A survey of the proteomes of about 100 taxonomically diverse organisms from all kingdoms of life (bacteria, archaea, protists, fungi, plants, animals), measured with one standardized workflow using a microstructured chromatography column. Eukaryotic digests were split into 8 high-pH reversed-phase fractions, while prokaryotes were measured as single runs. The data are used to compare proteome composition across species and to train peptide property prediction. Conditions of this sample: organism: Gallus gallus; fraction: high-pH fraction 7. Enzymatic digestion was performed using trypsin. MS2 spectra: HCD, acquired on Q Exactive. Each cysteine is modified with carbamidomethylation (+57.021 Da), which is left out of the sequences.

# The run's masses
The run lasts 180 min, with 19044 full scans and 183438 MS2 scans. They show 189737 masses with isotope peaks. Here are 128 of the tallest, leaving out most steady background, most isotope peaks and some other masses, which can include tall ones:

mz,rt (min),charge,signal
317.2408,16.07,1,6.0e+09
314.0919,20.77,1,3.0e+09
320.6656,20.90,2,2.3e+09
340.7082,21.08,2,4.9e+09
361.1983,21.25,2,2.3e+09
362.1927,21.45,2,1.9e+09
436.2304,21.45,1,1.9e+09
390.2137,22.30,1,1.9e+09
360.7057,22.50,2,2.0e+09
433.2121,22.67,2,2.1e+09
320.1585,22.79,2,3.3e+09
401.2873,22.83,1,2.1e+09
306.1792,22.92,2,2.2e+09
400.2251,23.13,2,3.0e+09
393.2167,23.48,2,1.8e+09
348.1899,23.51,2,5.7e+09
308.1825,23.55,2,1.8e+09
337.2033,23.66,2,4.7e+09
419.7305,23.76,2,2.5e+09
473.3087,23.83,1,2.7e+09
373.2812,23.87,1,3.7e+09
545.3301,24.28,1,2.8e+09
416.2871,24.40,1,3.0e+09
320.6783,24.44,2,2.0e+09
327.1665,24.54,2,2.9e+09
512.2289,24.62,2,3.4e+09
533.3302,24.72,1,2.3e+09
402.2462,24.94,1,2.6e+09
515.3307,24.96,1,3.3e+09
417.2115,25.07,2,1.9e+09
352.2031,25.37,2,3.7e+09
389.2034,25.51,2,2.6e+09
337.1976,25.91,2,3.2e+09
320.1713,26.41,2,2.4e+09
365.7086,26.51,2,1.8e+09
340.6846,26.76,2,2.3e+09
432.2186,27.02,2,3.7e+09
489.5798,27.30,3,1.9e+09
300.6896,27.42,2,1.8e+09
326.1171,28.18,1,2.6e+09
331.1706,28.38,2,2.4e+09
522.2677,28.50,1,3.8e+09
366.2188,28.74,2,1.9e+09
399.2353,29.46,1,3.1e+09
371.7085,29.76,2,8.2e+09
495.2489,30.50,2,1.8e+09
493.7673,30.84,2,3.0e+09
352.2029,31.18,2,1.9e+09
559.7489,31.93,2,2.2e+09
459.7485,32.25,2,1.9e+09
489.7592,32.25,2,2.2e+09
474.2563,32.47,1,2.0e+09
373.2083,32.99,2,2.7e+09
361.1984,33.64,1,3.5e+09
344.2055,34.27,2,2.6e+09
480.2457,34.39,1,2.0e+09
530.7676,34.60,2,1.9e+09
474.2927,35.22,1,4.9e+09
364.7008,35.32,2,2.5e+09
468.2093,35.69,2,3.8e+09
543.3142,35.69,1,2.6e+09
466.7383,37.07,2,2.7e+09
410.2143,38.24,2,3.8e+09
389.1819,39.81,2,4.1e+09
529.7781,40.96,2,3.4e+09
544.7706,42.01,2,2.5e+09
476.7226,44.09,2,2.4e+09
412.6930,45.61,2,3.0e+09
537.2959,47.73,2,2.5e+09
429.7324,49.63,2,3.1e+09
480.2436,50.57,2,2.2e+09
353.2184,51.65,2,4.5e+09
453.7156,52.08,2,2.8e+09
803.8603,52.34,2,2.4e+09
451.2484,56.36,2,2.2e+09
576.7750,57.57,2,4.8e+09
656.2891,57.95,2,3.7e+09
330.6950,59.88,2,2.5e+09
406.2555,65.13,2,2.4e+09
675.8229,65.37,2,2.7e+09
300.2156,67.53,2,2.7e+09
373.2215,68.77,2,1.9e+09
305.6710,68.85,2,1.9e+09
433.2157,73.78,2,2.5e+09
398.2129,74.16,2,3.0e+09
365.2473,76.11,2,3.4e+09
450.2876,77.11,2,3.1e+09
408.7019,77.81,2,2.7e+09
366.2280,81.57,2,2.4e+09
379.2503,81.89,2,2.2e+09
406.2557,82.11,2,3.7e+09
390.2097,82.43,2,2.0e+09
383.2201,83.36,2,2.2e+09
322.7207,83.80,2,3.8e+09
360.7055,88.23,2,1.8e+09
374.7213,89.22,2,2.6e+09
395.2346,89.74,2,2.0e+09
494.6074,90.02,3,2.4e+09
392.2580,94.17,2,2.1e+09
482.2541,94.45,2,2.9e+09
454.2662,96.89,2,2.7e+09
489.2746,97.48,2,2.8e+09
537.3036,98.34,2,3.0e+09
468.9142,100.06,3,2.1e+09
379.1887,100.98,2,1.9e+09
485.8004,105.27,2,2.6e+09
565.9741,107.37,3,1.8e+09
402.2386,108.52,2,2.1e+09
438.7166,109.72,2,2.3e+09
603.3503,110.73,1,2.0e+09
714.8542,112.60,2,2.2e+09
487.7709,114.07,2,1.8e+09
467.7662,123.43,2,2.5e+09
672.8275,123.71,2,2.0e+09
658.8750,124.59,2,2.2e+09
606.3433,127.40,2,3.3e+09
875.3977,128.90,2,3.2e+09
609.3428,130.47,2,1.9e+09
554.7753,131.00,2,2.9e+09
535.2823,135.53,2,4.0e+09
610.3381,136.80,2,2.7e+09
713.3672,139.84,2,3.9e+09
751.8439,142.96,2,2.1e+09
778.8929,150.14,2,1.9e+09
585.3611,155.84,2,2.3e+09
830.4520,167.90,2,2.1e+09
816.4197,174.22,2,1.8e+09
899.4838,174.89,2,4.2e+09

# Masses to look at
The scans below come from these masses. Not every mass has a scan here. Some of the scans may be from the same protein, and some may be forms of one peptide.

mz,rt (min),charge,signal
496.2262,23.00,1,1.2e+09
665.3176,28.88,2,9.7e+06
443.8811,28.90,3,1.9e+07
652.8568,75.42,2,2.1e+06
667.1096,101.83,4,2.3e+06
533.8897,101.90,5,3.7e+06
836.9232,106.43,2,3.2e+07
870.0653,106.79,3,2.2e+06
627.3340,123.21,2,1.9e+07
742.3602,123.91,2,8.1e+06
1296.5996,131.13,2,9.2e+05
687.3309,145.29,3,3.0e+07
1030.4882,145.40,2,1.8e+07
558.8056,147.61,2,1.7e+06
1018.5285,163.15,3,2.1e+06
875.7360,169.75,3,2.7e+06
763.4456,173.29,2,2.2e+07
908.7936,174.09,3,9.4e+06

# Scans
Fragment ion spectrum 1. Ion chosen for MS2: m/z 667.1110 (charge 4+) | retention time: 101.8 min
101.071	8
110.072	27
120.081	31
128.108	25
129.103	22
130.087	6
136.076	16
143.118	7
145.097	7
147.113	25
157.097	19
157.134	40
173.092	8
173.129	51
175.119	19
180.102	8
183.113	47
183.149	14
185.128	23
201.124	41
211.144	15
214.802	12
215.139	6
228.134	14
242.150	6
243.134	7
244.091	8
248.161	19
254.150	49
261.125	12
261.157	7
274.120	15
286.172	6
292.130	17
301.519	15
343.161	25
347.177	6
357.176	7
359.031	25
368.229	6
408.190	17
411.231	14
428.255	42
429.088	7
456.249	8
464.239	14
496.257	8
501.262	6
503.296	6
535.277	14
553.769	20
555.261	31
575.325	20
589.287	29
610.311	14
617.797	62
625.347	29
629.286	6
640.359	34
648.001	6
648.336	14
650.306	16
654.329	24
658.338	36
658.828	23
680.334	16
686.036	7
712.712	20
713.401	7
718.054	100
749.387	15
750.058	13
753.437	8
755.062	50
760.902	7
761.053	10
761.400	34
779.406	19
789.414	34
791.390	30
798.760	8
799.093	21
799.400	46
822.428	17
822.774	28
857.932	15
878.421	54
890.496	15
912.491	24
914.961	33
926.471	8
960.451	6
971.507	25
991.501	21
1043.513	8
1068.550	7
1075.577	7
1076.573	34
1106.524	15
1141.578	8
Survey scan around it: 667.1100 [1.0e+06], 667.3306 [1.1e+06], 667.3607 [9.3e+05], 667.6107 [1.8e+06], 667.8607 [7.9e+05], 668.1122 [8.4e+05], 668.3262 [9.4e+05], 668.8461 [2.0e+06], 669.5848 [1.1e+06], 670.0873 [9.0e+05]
Matched peaks:
* 101.071 = immonium Q
* 110.072 = immonium H
* 173.129 = a2
* 175.119 = y1
* 183.113 = b2-H2O
* 201.124 = b2
* 254.150 = b3-H2O
* 501.262 = y8-NH3 2+
* 503.296 = y4
* 610.311 = y17 3+
* 640.359 = y5
* 648.001 = y18 3+
* 718.054 = y20 3+
* 753.437 = y6
* 760.902 = y14 2+
* 789.414 = y15 2+
* 798.760 = y22 3+
* 799.093 = y22 3+ isotope
* 822.428 = y23 3+
* 857.932 = y16 2+
* 890.496 = y7
* 914.961 = y17 2+
* 971.507 = y18 2+
* 1076.573 = y20 2+
ID: VTAIEPIINHGGASVSTQHLHQSLR
Confidence: 0.99
Probable second peptide in the scan: VGADLSHVFCTK (2+), giving y1 147.113, b2 157.097, b3 228.134, y2 248.161, b4 343.161, y3 408.190, b5 456.249, y4 555.261, y5 654.329, b7 680.334, b8 779.406, y6 791.390, y7 878.421, b9 926.471, y8 991.501, y9 1106.524

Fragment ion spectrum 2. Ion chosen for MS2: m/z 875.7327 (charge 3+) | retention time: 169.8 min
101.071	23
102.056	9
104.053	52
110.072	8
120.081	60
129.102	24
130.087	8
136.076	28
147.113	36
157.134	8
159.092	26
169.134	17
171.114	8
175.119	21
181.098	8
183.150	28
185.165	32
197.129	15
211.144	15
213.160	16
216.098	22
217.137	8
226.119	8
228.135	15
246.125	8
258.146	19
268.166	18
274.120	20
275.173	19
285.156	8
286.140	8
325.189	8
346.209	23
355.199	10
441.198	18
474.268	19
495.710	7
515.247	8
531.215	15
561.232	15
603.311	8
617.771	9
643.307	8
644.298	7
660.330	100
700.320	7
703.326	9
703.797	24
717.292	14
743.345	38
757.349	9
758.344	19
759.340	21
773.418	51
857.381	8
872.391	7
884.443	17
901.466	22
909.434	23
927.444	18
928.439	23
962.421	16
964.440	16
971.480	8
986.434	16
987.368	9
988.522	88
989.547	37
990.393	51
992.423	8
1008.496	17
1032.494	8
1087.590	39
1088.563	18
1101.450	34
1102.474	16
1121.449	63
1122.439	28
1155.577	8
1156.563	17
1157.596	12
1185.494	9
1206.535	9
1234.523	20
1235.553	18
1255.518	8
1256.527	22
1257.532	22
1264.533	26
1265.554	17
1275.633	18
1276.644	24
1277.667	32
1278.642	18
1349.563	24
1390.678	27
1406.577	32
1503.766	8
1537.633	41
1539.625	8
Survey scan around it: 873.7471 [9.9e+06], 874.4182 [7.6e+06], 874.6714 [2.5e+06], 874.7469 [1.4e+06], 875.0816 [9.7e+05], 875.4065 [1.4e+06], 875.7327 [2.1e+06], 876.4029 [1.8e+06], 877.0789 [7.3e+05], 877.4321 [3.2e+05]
Matched peaks:
* 101.071 = immonium Q
* 102.056 = immonium E
* 104.053 = immonium M
* 129.102 = y1-H2O
* 130.087 = y1-NH3
* 147.113 = y1
* 159.092 = immonium W
* 171.114 = LG internal
* 216.098 = SQ internal
* 258.146 = y2-NH3
* 275.173 = y2
* 286.140 = IDG internal
* 346.209 = y3
* 474.268 = y4
* 495.710 = b8 2+
* 561.232 = b9 2+
* 603.311 = y5
* 617.771 = b10 2+
* 643.307 = y6-NH3
* 660.330 = y6
* 703.797 = b12 2+
* 717.292 = b6
* 773.418 = y7
* 884.443 = y8-NH3
* 901.466 = y8
* 962.421 = a8
* 971.480 = y9-NH3
* 988.522 = y9
* 990.393 = b8
* 1087.590 = y10
* 1121.449 = b9
* 1206.535 = a10
* 1234.523 = b10
* 1275.633 = y12
* 1276.644 = y12 isotope
* 1349.563 = b11
* 1390.678 = y13
* 1406.577 = b12
* 1503.766 = y14
* 1537.633 = b13
ID: GRWDSDCLMIDGMVSQLGEQAQK via the M+1 peak
Confidence: 0.99

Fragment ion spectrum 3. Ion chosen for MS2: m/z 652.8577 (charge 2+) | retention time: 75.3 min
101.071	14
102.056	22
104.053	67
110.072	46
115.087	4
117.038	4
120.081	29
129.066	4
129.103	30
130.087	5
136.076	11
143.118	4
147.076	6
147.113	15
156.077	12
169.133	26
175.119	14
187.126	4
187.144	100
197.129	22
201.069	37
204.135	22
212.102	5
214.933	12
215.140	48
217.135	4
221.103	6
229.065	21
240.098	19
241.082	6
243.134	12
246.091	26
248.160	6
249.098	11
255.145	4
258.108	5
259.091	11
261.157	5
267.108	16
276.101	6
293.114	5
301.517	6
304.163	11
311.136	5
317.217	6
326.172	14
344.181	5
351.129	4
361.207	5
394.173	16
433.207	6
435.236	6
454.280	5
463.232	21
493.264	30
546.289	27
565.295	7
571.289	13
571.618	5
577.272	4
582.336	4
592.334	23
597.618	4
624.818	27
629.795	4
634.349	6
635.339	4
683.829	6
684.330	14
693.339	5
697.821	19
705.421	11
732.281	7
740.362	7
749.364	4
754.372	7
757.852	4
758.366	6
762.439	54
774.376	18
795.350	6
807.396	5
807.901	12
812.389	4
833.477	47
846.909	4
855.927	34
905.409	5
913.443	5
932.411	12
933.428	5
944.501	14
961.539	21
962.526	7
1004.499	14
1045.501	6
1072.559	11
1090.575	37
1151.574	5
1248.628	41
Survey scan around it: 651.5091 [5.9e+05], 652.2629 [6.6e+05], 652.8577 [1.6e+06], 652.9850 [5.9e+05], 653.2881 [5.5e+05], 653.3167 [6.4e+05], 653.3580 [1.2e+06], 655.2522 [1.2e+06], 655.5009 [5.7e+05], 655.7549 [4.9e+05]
Matched peaks:
* 101.071 = immonium Q
* 102.056 = immonium E
* 129.103 = y1-H2O
* 130.087 = y1-NH3
* 147.113 = y1
* 187.144 = a2
* 197.129 = b2-H2O
* 215.140 = b2
* 248.160 = y2
* 326.172 = b3-H2O
* 344.181 = b3
* 493.264 = y5
* 592.334 = y6
* 705.421 = y7
* 762.439 = y8
* 833.477 = y9
* 944.501 = y10-NH3
* 961.539 = y10
* 1072.559 = y11-H2O
* 1090.575 = y11
ID: TLEQAGLVSSATK
Confidence: 0.99

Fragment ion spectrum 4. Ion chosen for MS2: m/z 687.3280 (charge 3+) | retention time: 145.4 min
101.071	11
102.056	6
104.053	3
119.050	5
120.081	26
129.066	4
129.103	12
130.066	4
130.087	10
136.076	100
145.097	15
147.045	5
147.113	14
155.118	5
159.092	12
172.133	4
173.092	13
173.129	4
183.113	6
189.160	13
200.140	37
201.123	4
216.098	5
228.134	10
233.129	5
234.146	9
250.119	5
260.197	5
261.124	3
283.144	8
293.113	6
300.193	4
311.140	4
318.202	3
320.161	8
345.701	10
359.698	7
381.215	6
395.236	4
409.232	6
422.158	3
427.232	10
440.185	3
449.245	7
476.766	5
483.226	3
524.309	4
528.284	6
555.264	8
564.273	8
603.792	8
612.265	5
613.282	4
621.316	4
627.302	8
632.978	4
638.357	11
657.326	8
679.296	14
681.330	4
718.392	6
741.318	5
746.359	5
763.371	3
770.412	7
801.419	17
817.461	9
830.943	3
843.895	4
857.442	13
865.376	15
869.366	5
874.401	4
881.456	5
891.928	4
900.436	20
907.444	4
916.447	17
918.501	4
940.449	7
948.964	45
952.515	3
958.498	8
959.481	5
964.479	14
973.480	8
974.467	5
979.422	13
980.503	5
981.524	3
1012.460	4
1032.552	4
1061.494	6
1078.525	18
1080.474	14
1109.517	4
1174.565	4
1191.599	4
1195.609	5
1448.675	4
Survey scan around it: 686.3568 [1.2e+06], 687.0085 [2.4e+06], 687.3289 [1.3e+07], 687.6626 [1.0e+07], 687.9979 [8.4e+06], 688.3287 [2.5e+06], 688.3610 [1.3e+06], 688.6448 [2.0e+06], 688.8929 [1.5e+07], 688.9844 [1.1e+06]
Matched peaks:
* 101.071 = immonium Q
* 102.056 = immonium E
* 120.081 = immonium F
* 129.103 = y1-H2O
* 130.087 = y1-NH3
* 136.076 = immonium Y
* 145.097 = a2
* 147.113 = y1
* 173.092 = b2
* 260.197 = y2
* 320.161 = b3
* 422.158 = YEE internal
* 440.185 = FYE internal
* 483.226 = b4
* 524.309 = y4
* 612.265 = b5
* 621.316 = y5-NH3
* 638.357 = y5
* 681.330 = parent-H2O 3+
* 741.318 = b6
* 801.419 = y6
* 869.366 = b7
* 964.479 = y7
* 1061.494 = y8-NH3
* 1078.525 = y8
* 1174.565 = y9-NH3
* 1191.599 = y9
ID: TAFYEEQINYYNTYIK
Confidence: 0.99

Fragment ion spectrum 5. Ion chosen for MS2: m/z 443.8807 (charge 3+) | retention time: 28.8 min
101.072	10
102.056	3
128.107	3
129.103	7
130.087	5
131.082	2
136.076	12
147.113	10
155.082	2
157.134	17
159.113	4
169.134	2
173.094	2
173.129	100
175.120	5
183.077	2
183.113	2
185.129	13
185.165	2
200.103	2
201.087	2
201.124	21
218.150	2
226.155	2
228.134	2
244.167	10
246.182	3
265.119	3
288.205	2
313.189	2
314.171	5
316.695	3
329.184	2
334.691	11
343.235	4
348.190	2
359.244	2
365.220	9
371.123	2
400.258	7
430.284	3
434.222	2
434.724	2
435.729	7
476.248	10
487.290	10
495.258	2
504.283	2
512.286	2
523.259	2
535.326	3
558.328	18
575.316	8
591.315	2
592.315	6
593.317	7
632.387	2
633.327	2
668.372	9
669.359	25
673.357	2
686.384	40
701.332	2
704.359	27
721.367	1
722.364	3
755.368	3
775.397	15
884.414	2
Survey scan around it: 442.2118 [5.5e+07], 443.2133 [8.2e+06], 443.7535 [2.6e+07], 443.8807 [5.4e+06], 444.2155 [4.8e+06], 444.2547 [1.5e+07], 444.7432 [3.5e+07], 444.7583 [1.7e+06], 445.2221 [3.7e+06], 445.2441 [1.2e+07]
Matched peaks:
* 102.056 = immonium E
* 129.103 = y1-H2O
* 130.087 = y1-NH3
* 147.113 = y1
* 173.129 = a2
* 183.113 = b2-H2O
* 201.124 = b2
* 246.182 = y2
* 495.258 = y4-NH3
* 512.286 = y4
* 755.368 = y6
* 884.414 = y7
ID: SLGSTENEEHVK
Confidence: 0.85

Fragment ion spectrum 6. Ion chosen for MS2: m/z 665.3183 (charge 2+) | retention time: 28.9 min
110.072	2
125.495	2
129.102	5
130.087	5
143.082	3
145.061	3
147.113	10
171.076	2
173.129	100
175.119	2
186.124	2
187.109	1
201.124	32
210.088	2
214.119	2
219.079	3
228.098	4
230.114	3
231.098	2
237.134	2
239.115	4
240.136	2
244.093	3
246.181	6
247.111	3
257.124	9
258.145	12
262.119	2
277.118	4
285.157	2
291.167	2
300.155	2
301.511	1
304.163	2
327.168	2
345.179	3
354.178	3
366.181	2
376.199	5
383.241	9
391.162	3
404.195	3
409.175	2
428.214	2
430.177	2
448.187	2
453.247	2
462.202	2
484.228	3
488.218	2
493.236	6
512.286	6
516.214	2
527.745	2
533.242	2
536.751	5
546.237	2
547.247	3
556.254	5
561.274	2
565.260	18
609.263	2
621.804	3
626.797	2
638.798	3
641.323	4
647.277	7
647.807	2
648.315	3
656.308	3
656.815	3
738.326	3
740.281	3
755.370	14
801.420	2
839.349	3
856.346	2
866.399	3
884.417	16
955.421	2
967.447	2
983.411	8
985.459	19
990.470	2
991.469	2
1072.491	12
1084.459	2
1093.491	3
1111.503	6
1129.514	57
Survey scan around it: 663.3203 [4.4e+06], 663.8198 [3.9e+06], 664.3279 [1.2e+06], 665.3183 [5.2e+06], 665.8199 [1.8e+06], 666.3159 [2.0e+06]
The same neutral mass as scan 5, in a different charge state and at about the same time. Shared peaks include that scan's b2, y1, y2, y4, y6 and y7.
Matched peaks:
* 110.072 = immonium H
* 129.102 = y1-H2O
* 130.087 = y1-NH3
* 145.061 = GS internal
* 147.113 = y1
* 173.129 = a2
* 201.124 = b2
* 231.098 = TE internal
* 237.134 = HV internal
* 240.136 = b3-H2O
* 244.093 = EN internal
* 246.181 = y2
* 258.145 = b3
* 327.168 = b4-H2O
* 345.179 = b4
* 366.181 = EHV internal
* 383.241 = y3
* 428.214 = b5-H2O
* 484.228 = y8-H2O 2+
* 493.236 = y8 2+
* 512.286 = y4
* 527.745 = y9-H2O 2+
* 536.751 = y9 2+
* 556.254 = y10-H2O 2+
* 565.260 = y10 2+
* 621.804 = y11 2+
* 641.323 = y5
* 656.308 = parent-H2O 2+
* 656.815 = parent-H2O 2+ isotope
* 755.370 = y6
* 866.399 = y7-H2O
* 884.417 = y7
* 967.447 = y8-H2O
* 985.459 = y8
* 1072.491 = y9
* 1084.459 = b10
* 1111.503 = y10-H2O
* 1129.514 = y10
ID: SLGSTENEEHVK
Confidence: 0.99

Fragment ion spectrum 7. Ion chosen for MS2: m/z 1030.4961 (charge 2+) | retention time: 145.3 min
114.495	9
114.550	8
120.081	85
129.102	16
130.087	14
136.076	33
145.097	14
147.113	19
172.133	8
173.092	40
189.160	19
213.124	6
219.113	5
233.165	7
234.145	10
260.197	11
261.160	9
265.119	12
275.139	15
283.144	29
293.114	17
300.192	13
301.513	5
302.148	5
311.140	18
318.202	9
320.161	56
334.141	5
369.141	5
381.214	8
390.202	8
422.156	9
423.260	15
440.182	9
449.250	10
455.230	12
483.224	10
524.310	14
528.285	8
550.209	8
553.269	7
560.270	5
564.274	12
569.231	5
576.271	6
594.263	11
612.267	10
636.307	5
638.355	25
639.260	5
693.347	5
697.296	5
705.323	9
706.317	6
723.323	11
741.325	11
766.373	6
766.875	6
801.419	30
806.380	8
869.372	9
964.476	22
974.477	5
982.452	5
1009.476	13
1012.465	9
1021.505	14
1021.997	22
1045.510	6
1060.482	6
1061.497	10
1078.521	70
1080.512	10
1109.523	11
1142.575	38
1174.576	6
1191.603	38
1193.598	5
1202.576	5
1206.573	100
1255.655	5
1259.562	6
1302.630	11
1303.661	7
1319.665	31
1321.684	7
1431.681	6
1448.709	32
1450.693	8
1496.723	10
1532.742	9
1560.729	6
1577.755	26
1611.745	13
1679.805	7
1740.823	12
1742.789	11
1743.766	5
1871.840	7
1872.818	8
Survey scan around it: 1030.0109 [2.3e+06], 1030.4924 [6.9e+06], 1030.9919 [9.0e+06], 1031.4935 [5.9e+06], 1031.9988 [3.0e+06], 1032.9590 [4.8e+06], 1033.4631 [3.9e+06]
Same neutral mass as scan 4, at another charge and at about the same time. The peaks in common include scan 4's y1, y2, y4, y5, y6, y7, y8 and y9.
Matched peaks:
* 120.081 = immonium F
* 129.102 = y1-H2O
* 130.087 = y1-NH3
* 136.076 = immonium Y
* 145.097 = a2
* 147.113 = y1
* 173.092 = b2
* 219.113 = AF internal
* 260.197 = y2
* 265.119 = TY internal
* 283.144 = FY-CO internal
* 293.114 = YE internal
* 302.148 = b3-H2O
* 311.140 = FY internal
* 320.161 = b3
* 422.156 = YEE internal
* 423.260 = y3
* 440.182 = FYE internal
* 455.230 = a4
* 483.224 = b4
* 524.310 = y4
* 594.263 = b5-H2O
* 612.267 = b5
* 638.355 = y5
* 801.419 = y6
* 869.372 = b7
* 964.476 = y7
* 982.452 = b8
* 1061.497 = y8-NH3
* 1078.521 = y8
* 1174.576 = y9-NH3
* 1191.603 = y9
* 1259.562 = b10
* 1302.630 = y10-NH3
* 1319.665 = y10
* 1431.681 = y11-NH3
* 1448.709 = y11
* 1560.729 = y12-NH3
* 1577.755 = y12
* 1740.823 = y13
ID: TAFYEEQINYYNTYIK
Confidence: 0.90

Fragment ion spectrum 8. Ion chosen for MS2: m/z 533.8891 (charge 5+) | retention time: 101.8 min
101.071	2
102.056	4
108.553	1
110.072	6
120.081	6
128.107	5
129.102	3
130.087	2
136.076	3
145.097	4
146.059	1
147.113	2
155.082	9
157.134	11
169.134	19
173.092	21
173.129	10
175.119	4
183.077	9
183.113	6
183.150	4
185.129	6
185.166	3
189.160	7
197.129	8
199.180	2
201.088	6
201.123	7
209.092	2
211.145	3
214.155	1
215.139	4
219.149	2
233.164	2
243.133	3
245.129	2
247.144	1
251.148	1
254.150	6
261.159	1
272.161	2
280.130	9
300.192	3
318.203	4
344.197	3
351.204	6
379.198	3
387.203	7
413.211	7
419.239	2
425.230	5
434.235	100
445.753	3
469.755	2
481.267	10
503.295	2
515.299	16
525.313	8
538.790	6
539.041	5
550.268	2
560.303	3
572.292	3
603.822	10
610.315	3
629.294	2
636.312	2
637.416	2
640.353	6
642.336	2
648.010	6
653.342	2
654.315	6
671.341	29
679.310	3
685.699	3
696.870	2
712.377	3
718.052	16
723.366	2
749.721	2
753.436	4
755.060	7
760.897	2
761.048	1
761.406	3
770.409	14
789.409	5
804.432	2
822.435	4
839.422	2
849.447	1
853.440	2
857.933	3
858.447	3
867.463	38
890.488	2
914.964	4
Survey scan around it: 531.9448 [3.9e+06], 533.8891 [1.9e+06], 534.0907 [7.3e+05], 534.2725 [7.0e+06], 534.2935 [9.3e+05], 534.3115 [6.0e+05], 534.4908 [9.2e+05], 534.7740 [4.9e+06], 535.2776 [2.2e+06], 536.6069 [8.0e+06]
The same neutral mass as scan 1, in a different charge state and at about the same time. Recurring here: that scan's y14 2+, y15 2+, y16 2+, y17 2+, y17 3+, y18 3+, y20 3+ and y23 3+.
Matched peaks:
* 101.071 = immonium Q
* 102.056 = immonium E
* 110.072 = immonium H
* 173.129 = a2
* 175.119 = y1
* 183.113 = b2-H2O
* 201.123 = b2
* 254.150 = b3-H2O
* 272.161 = b3
* 445.753 = y7 2+
* 503.295 = y4
* 560.303 = y9 2+
* 572.292 = y16 3+
* 603.822 = y10 2+
* 610.315 = y17 3+
* 640.353 = y5
* 648.010 = y18 3+
* 653.342 = y11 2+
* 685.699 = y19 3+
* 696.870 = y12 2+
* 718.052 = y20 3+
* 753.436 = y6
* 760.897 = y14 2+
* 789.409 = y15 2+
* 822.435 = y23 3+
* 857.933 = y16 2+
* 890.488 = y7
* 914.964 = y17 2+
ID: VTAIEPIINHGGASVSTQHLHQSLR
Confidence: 0.99

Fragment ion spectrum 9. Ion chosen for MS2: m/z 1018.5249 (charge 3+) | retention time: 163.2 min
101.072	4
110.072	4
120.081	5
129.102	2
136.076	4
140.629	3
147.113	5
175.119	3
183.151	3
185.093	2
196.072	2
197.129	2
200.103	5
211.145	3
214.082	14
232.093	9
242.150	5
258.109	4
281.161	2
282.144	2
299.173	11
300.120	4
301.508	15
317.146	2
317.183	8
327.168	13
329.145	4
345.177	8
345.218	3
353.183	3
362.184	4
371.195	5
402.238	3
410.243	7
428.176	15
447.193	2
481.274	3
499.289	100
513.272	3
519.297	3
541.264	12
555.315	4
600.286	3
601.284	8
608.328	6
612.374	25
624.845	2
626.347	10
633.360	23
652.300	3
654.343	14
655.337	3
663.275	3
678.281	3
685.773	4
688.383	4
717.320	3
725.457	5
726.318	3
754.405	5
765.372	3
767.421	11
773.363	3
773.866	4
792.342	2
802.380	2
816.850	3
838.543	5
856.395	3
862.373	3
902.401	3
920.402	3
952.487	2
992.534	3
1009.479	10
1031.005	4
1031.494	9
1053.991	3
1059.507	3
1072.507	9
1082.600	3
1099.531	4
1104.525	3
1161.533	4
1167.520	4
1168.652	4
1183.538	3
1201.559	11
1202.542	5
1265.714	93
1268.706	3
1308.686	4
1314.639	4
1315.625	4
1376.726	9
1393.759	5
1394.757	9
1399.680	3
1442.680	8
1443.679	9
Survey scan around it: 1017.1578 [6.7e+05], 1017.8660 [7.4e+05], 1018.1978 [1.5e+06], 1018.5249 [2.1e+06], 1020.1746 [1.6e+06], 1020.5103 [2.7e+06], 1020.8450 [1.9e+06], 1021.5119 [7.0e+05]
Matched peaks:
* 101.072 = immonium Q
* 129.102 = y1-H2O
* 147.113 = y1
* 183.151 = LP-CO internal
* 185.093 = PS internal
* 200.103 = AQ internal
* 211.145 = LP internal
* 214.082 = b3-H2O
* 232.093 = b3
* 242.150 = QL internal
* 258.109 = QE internal
* 300.120 = PSD internal
* 317.146 = NTT internal
* 317.183 = a4
* 327.168 = b4-H2O
* 329.145 = AQE internal
* 345.177 = b4
* 345.218 = y3
* 353.183 = PGPT internal
* 371.195 = QEL internal
* 402.238 = y4
* 410.243 = PLAQ internal
* 428.176 = PSDQ internal
* 481.274 = y5-H2O
* 499.289 = y5
* 541.264 = PSDQL internal
* 555.315 = b6
* 612.374 = y6
* 624.845 = y12-NH3 2+
* 626.347 = b7
* 633.360 = y12 2+
* 654.343 = PSDQLL internal
* 725.457 = y7
* 754.405 = b8
* 838.543 = y8
* 1168.652 = y11
* 1265.714 = y12
* 1394.757 = y13
ID: GSSLPLAQNTTM[+15.9949]AQELQ[+0.9840]PSDQLLLPGPTK via the M+1 peak
Confidence: 0.30
Lower-ranked matches: GSSLPLAQN[+0.9840]TTM[+15.9949]AQELQPSDQLLLPGPTK via the M+1 peak, probability 0.30; GSSLPLAQNTTM[+15.9949]AQELQPSDQLLLPGPTK via the M+2 peak, probability 0.20; GSSLPLAQNTTM[+15.9949]AQ[+0.9840]ELQPSDQLLLPGPTK via the M+1 peak, probability 0.05
Deamidation and a 13C precursor both add about 1 Da.

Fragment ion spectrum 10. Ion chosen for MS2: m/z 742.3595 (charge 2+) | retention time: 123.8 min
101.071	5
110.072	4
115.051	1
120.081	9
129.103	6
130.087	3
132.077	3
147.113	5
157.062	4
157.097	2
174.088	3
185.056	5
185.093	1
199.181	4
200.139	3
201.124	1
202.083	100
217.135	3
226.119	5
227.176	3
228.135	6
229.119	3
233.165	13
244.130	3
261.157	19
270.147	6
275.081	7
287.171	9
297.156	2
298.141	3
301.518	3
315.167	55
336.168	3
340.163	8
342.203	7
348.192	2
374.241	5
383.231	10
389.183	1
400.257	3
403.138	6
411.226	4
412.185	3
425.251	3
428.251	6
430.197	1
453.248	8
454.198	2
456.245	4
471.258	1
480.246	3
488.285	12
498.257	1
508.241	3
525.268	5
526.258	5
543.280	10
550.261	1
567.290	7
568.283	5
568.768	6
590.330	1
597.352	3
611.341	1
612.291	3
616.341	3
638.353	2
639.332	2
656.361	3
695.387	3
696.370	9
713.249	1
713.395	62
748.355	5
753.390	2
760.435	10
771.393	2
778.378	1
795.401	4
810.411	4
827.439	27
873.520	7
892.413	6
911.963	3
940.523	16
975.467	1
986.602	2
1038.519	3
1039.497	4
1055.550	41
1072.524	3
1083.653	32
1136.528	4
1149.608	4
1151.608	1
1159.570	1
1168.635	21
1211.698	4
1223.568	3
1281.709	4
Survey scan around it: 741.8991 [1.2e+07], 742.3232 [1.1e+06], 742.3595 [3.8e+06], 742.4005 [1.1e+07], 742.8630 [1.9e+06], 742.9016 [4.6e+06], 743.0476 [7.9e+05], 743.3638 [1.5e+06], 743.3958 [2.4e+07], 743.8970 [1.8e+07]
Matched peaks:
* 120.081 = immonium F
* 129.103 = y1-H2O
* 130.087 = y1-NH3
* 147.113 = y1
* 233.165 = a2
* 261.157 = b2
* 348.192 = b3
* 568.768 = y10 2+
* 612.291 = y11 2+
* 748.355 = y6
* 771.393 = y7-CH4SO
* 892.413 = y8
* 1039.497 = y9
* 1136.528 = y10
* 1159.570 = y11-CH4SO
* 1223.568 = y11
ID: FISPFGSPVEEM[+15.9949]K
Confidence: 0.90

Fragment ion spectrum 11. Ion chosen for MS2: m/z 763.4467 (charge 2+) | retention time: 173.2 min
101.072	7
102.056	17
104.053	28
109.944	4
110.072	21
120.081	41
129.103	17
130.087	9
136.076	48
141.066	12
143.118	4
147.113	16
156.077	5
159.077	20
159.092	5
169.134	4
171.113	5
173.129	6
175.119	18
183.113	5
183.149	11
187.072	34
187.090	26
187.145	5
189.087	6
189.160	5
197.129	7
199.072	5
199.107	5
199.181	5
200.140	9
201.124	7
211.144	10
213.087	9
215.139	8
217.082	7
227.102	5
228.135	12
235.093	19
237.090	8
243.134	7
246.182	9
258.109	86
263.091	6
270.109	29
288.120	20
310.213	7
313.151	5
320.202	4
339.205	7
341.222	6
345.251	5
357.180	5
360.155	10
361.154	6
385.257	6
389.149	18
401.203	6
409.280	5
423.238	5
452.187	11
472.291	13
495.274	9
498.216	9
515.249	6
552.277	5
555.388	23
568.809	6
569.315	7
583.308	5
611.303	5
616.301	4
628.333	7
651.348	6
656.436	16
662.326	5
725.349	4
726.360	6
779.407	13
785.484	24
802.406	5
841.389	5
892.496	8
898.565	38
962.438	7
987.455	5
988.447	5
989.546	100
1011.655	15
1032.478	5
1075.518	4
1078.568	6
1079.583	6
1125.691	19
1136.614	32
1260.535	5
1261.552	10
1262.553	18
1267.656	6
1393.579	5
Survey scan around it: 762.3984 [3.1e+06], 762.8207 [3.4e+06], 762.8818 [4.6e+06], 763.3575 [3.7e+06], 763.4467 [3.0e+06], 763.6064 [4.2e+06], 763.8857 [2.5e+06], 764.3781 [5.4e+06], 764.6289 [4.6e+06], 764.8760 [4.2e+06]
Matched peaks:
* 102.056 = immonium E
* 129.103 = y1-H2O
* 130.087 = y1-NH3
* 141.066 = b2-H2O
* 147.113 = y1
* 159.077 = b2
* 246.182 = y2
* 270.109 = b3-H2O
* 288.120 = b3
* 310.213 = PLV internal
* 341.222 = LNL internal
* 345.251 = y3
* 357.180 = ELN internal
* 401.203 = b4
* 409.280 = PLVV internal
* 498.216 = b5-NH3
* 515.249 = b5
* 555.388 = y5
* 611.303 = b6-NH3
* 628.333 = b6
* 656.436 = y6
* 785.484 = y7
* 898.565 = y8
* 1011.655 = y9
* 1125.691 = y10
ID: ASELNLLETPLVVK
Confidence: 0.99

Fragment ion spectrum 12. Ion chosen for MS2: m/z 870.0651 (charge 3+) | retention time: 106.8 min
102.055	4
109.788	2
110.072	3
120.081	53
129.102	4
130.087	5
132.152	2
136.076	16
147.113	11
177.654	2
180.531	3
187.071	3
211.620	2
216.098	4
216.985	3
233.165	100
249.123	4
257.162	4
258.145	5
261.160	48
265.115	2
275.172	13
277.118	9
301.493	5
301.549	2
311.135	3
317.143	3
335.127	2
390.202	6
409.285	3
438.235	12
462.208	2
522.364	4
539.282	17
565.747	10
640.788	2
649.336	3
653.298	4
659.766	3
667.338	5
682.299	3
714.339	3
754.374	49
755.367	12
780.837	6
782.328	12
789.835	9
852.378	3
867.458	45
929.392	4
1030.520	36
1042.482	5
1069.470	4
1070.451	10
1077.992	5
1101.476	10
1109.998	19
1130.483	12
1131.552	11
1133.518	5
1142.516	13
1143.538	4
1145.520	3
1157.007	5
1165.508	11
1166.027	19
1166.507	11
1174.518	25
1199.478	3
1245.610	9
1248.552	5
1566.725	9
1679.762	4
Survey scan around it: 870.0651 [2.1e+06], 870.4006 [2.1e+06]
Matched peaks:
* 102.055 = immonium E
* 110.072 = immonium H
* 120.081 = immonium F
* 129.102 = y1-H2O
* 130.087 = y1-NH3
* 136.076 = immonium Y
* 147.113 = y1
* 187.071 = EG internal
* 216.098 = NT internal
* 233.165 = a2
* 249.123 = FE-CO internal
* 257.162 = y2-H2O
* 258.145 = y2-NH3
* 261.160 = b2
* 275.172 = y2
* 277.118 = FE internal
* 317.143 = SQT internal
* 390.202 = b3
* 438.235 = y3
* 539.282 = y4
* 649.336 = y5-H2O
* 667.338 = y5
* 682.299 = b12 2+
* 754.374 = y6
* 780.837 = b14-H2O 2+
* 789.835 = b14 2+
* 867.458 = y7
* 929.392 = b8
* 1030.520 = y8
* 1042.482 = b9
* 1077.992 = y19-CH4SO 2+
* 1101.476 = y19-NH3 2+
* 1109.998 = y19 2+
* 1142.516 = y20-CH4SO 2+
* 1165.508 = y20-H2O 2+
* 1174.518 = y20 2+
* 1245.610 = y10
* 1566.725 = y13
ID: LFEGESEHLSSM[+15.9949]NTYLSQTYQK
Confidence: 0.99

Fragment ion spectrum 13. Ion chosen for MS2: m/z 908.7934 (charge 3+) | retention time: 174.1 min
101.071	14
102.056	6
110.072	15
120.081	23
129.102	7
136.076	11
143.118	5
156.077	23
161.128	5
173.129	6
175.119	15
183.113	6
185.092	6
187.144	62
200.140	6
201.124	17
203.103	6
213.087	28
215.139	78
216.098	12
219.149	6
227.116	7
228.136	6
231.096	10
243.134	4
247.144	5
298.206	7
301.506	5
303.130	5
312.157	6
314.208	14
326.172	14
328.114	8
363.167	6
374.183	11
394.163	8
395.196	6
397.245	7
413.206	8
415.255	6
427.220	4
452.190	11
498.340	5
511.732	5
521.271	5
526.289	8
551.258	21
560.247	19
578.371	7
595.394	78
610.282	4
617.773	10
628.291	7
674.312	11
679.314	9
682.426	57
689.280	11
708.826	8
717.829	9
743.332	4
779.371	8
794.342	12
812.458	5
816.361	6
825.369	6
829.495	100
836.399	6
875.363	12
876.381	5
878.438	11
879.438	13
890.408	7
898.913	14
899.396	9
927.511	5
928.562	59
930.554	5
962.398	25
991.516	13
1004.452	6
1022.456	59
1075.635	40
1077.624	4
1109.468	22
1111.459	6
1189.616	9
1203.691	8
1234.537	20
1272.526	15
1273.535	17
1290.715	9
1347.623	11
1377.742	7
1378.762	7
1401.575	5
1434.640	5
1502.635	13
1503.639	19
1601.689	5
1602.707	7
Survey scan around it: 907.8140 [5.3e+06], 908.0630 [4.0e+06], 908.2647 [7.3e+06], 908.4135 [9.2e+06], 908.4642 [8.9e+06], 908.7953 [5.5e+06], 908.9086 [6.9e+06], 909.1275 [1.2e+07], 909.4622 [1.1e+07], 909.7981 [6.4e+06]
Matched peaks:
* 101.071 = immonium Q
* 110.072 = immonium H
* 120.081 = immonium F
* 173.129 = LS-CO internal
* 175.119 = y1
* 183.113 = LS-H2O internal
* 185.092 = SP internal
* 200.140 = VQ-CO internal
* 201.124 = LS internal
* 213.087 = DP internal
* 216.098 = SQ internal
* 219.149 = FV-CO internal
* 228.136 = VQ internal
* 247.144 = FV internal
* 303.130 = SSQ internal
* 326.172 = LDP internal
* 328.114 = DPD internal
* 363.167 = SQF internal
* 413.206 = PDLS internal
* 415.255 = y7 2+
* 452.190 = b4
* 498.340 = y4
* 511.732 = b9 2+
* 551.258 = b5
* 578.371 = y5-NH3
* 595.394 = y5
* 617.773 = b11 2+
* 628.291 = PDLSSQ internal
* 674.312 = b12 2+
* 679.314 = b6
* 682.426 = y6
* 708.826 = b13-H2O 2+
* 717.829 = b13 2+
* 794.342 = b7
* 812.458 = y7-NH3
* 816.361 = b15-H2O 2+
* 825.369 = b15 2+
* 829.495 = y7
* 890.408 = b8-NH3
* 898.913 = b16 2+
* 928.562 = y8
* 1004.452 = b9-H2O
* 1022.456 = b9
* 1075.635 = y9
* 1203.691 = y10
* 1234.537 = b11
* 1290.715 = y11
* 1347.623 = b12
* 1377.742 = y12
* 1434.640 = b13
ID: ADQHVQDLDPDLSSQFVFSPPLLR
Confidence: 0.99

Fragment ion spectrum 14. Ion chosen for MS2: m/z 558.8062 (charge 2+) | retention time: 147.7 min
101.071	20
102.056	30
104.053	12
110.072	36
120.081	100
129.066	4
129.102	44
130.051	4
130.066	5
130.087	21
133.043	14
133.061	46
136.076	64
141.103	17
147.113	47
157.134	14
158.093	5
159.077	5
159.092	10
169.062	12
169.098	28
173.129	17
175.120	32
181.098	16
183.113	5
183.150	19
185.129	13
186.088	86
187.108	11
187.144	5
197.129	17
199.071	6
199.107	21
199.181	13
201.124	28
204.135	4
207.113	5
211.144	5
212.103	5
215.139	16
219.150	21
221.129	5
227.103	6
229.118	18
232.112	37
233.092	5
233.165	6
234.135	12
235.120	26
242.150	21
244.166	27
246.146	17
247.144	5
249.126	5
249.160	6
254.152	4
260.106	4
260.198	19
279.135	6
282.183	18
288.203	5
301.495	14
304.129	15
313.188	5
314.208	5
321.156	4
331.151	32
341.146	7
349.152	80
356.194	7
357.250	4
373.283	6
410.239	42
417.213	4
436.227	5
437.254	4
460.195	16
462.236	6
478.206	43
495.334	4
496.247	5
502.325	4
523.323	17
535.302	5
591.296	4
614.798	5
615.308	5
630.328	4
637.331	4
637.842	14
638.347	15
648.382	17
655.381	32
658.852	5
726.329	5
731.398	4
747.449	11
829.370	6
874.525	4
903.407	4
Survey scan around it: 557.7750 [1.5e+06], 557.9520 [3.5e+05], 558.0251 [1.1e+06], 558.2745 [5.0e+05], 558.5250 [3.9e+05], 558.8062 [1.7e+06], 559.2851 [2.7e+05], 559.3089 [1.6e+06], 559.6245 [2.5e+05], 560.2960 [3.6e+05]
Matched peaks:
* 101.071 = immonium Q
* 133.061 = y1
* 136.076 = immonium Y
* 158.093 = a2
* 169.062 = b2-NH3
* 186.088 = b2
* 229.118 = y2-NH3
* 246.146 = y2
* 282.183 = IPA internal
* 313.188 = ALQ internal
* 321.156 = a3
* 349.152 = b3
* 356.194 = y3-H2O
* 410.239 = PALQ internal
* 462.236 = b4
* 523.323 = PALQL internal
* 630.328 = b6
* 638.347 = y6-NH3
* 655.381 = y6
ID: ANYIPALQLN
Confidence: 0.99

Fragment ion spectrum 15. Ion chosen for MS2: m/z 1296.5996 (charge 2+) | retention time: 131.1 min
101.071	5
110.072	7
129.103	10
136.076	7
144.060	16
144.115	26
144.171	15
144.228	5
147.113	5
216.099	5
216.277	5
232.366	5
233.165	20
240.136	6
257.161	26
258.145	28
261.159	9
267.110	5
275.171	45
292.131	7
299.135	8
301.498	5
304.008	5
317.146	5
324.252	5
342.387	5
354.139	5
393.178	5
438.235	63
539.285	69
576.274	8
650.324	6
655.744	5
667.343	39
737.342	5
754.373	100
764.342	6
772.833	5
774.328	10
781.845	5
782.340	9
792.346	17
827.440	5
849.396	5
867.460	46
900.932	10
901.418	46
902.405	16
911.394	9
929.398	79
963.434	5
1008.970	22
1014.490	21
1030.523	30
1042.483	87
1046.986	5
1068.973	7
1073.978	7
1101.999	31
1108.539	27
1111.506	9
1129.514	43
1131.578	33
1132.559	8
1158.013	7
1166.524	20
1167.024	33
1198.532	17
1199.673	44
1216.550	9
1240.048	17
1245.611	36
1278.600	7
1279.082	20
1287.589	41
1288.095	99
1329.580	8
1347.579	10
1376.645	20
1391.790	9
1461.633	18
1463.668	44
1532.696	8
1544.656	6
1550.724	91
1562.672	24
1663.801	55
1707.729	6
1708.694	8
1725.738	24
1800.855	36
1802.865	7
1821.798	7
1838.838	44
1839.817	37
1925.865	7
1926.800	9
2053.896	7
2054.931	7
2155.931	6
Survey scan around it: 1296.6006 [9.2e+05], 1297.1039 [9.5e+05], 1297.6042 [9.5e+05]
Compared with scan 12, this peptide measures about 15.99 Da lighter. Recurring here: scan 12's y2, y3, y4, y5, y6, y7, y8 and y10. Shifted by that mass, divided by the ion's charge: that scan's b14 2+ to 781.845, y13 to 1550.724, y19 2+ to 1101.999, y20 2+ to 1166.524.
Matched peaks:
* 101.071 = immonium Q
* 110.072 = immonium H
* 129.103 = y1-H2O
* 136.076 = immonium Y
* 147.113 = y1
* 216.099 = NT internal
* 233.165 = a2
* 257.161 = y2-H2O
* 258.145 = y2-NH3
* 261.159 = b2
* 267.110 = EH internal
* 275.171 = y2
* 292.131 = YQ internal
* 299.135 = SQT-H2O internal
* 317.146 = SQT internal
* 354.139 = SEH internal
* 393.178 = QTY internal
* 438.235 = y3
* 539.285 = y4
* 576.274 = b5
* 650.324 = y5-NH3
* 667.343 = y5
* 737.342 = y6-NH3
* 754.373 = y6
* 764.342 = a7
* 772.833 = b14-H2O 2+
* 774.328 = b7-H2O
* 781.845 = b14 2+
* 782.340 = b14 2+ isotope
* 792.346 = b7
* 867.460 = y7
* 900.932 = y15 2+
* 911.394 = b8-H2O
* 929.398 = b8
* 963.434 = b17 2+
* 1008.970 = y17 2+
* 1014.490 = a9
* 1030.523 = y8
* 1042.483 = b9
* 1068.973 = b19-H2O 2+
* 1101.999 = y19 2+
* 1111.506 = b10-H2O
* 1129.514 = b10
* 1131.578 = y9
* 1158.013 = y20-NH3 2+
* 1166.524 = y20 2+
* 1167.024 = y20 2+ isotope
* 1198.532 = b11-H2O
* 1216.550 = b11
* 1240.048 = y21 2+
* 1245.611 = y10
* 1287.589 = parent-H2O 2+
* 1288.095 = parent-NH3 2+
* 1329.580 = b12-H2O
* 1347.579 = b12
* 1376.645 = y11
* 1461.633 = b13
* 1463.668 = y12
* 1532.696 = y13-H2O
* 1544.656 = b14-H2O
* 1550.724 = y13
* 1562.672 = b14
* 1663.801 = y14
* 1707.729 = b15-H2O
* 1708.694 = b15-NH3
* 1725.738 = b15
* 1800.855 = y15
* 1821.798 = b16-NH3
* 1838.838 = b16
* 1925.865 = b17
* 2053.896 = b18
ID: LFEGESEHLSSMNTYLSQTYQK
Confidence: 0.99

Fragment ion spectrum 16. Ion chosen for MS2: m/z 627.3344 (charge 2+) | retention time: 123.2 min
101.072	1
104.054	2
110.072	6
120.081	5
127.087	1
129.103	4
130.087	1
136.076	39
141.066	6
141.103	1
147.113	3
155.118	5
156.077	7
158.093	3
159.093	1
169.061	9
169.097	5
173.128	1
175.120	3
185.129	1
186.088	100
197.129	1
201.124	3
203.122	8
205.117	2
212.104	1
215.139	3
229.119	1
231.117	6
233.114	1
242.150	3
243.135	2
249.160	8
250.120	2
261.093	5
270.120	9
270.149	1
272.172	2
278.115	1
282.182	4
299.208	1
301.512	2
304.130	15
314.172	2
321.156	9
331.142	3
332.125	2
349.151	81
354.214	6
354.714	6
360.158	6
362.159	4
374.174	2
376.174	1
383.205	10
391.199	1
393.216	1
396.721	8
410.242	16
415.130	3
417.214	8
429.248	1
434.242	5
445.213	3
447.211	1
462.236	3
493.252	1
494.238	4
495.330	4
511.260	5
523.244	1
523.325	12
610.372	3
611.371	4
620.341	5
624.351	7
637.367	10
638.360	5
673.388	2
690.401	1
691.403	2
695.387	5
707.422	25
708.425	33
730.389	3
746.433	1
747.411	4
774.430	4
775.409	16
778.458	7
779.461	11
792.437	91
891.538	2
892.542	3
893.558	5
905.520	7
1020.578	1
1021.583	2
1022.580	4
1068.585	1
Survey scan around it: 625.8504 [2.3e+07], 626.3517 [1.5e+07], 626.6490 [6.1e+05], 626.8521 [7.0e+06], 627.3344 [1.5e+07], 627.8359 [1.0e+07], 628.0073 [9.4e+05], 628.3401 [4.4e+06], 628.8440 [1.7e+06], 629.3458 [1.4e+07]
Against scan 14, this peptide measures about 137.06 Da heavier. Recurring here: scan 14's b2, b3 and b4. Moved by the same mass: that scan's y1 to 270.120 (y2 here), y2 to 383.205 (y3 here), y6 to 792.437 (y7 here).
Matched peaks:
* 101.072 = immonium Q
* 110.072 = immonium H
* 136.076 = immonium Y
* 141.103 = PA-CO internal
* 156.077 = y1
* 158.093 = a2
* 169.061 = b2-NH3
* 169.097 = PA internal
* 185.129 = AL internal
* 186.088 = b2
* 242.150 = LQ internal
* 250.120 = NY-CO internal
* 270.120 = y2
* 278.115 = NY internal
* 282.182 = IPA internal
* 321.156 = a3
* 331.142 = b3-H2O
* 332.125 = b3-NH3
* 349.151 = b3
* 383.205 = y3
* 391.199 = NYI internal
* 396.721 = y7 2+
* 410.242 = PALQ internal
* 434.242 = a4
* 445.213 = b4-NH3
* 462.236 = b4
* 493.252 = y4-H2O
* 494.238 = y4-NH3
* 511.260 = y4
* 523.325 = PALQL internal
* 624.351 = y5
* 637.367 = PALQLN internal
* 695.387 = y6
* 775.409 = y7-NH3
* 792.437 = y7
* 905.520 = y8
* 1068.585 = y9
ID: ANYIPALQLNH
Confidence: 0.99

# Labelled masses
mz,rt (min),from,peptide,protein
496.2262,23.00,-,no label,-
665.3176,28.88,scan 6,SLGSTENEEHVK,AHCTF1
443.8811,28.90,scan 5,SLGSTENEEHVK,AHCTF1
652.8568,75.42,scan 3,TLEQAGLVSSATK,IQGAP2
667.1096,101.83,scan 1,VTAIEPIINHGGASVSTQHLHQSLR,AHCTF1
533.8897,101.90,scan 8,VTAIEPIINHGGASVSTQHLHQSLR,AHCTF1
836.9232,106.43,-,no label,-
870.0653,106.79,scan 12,LFEGESEHLSSM[+15.9949]NTYLSQTYQK,IQGAP2
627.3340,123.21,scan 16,ANYIPALQLNH,AHCTF1
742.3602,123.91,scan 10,FISPFGSPVEEM[+15.9949]K,AHCTF1
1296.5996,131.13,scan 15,LFEGESEHLSSMNTYLSQTYQK,IQGAP2
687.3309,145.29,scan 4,TAFYEEQINYYNTYIK,IQGAP2
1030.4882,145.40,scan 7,TAFYEEQINYYNTYIK,IQGAP2
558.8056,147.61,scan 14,ANYIPALQLN,AHCTF1
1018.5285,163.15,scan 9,GSSLPLAQNTTM[+15.9949]AQELQ[+0.9840]PSDQLLLPGPTK via the M+1 peak (uncertain),AHCTF1
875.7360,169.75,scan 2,GRWDSDCLMIDGMVSQLGEQAQK via the M+1 peak,AHCTF1
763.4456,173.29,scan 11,ASELNLLETPLVVK,AHCTF1
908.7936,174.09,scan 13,ADQHVQDLDPDLSSQFVFSPPLLR,AHCTF1

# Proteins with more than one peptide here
- Scans 1, 2, 5, 6, 8, 9, 10, 11, 13, 14 and 16: 9 peptides of AT-hook containing transcription factor 1 (AHCTF1, A0A8V0Y5R2). These scans cover residues 126-150, 716-738, 962-972, 1167-1180, 1625-1636, 1909-1937, 2139-2162 and 2231-2243 of its 2277 residues.
- Scans 3, 4, 7, 12 and 15: 3 peptides of IQ motif containing GTPase activating protein 2 (IQGAP2, A0A8V0Y7K9). These scans cover residues 1236-1257, 1463-1475 and 1515-1530 of its 1660 residues.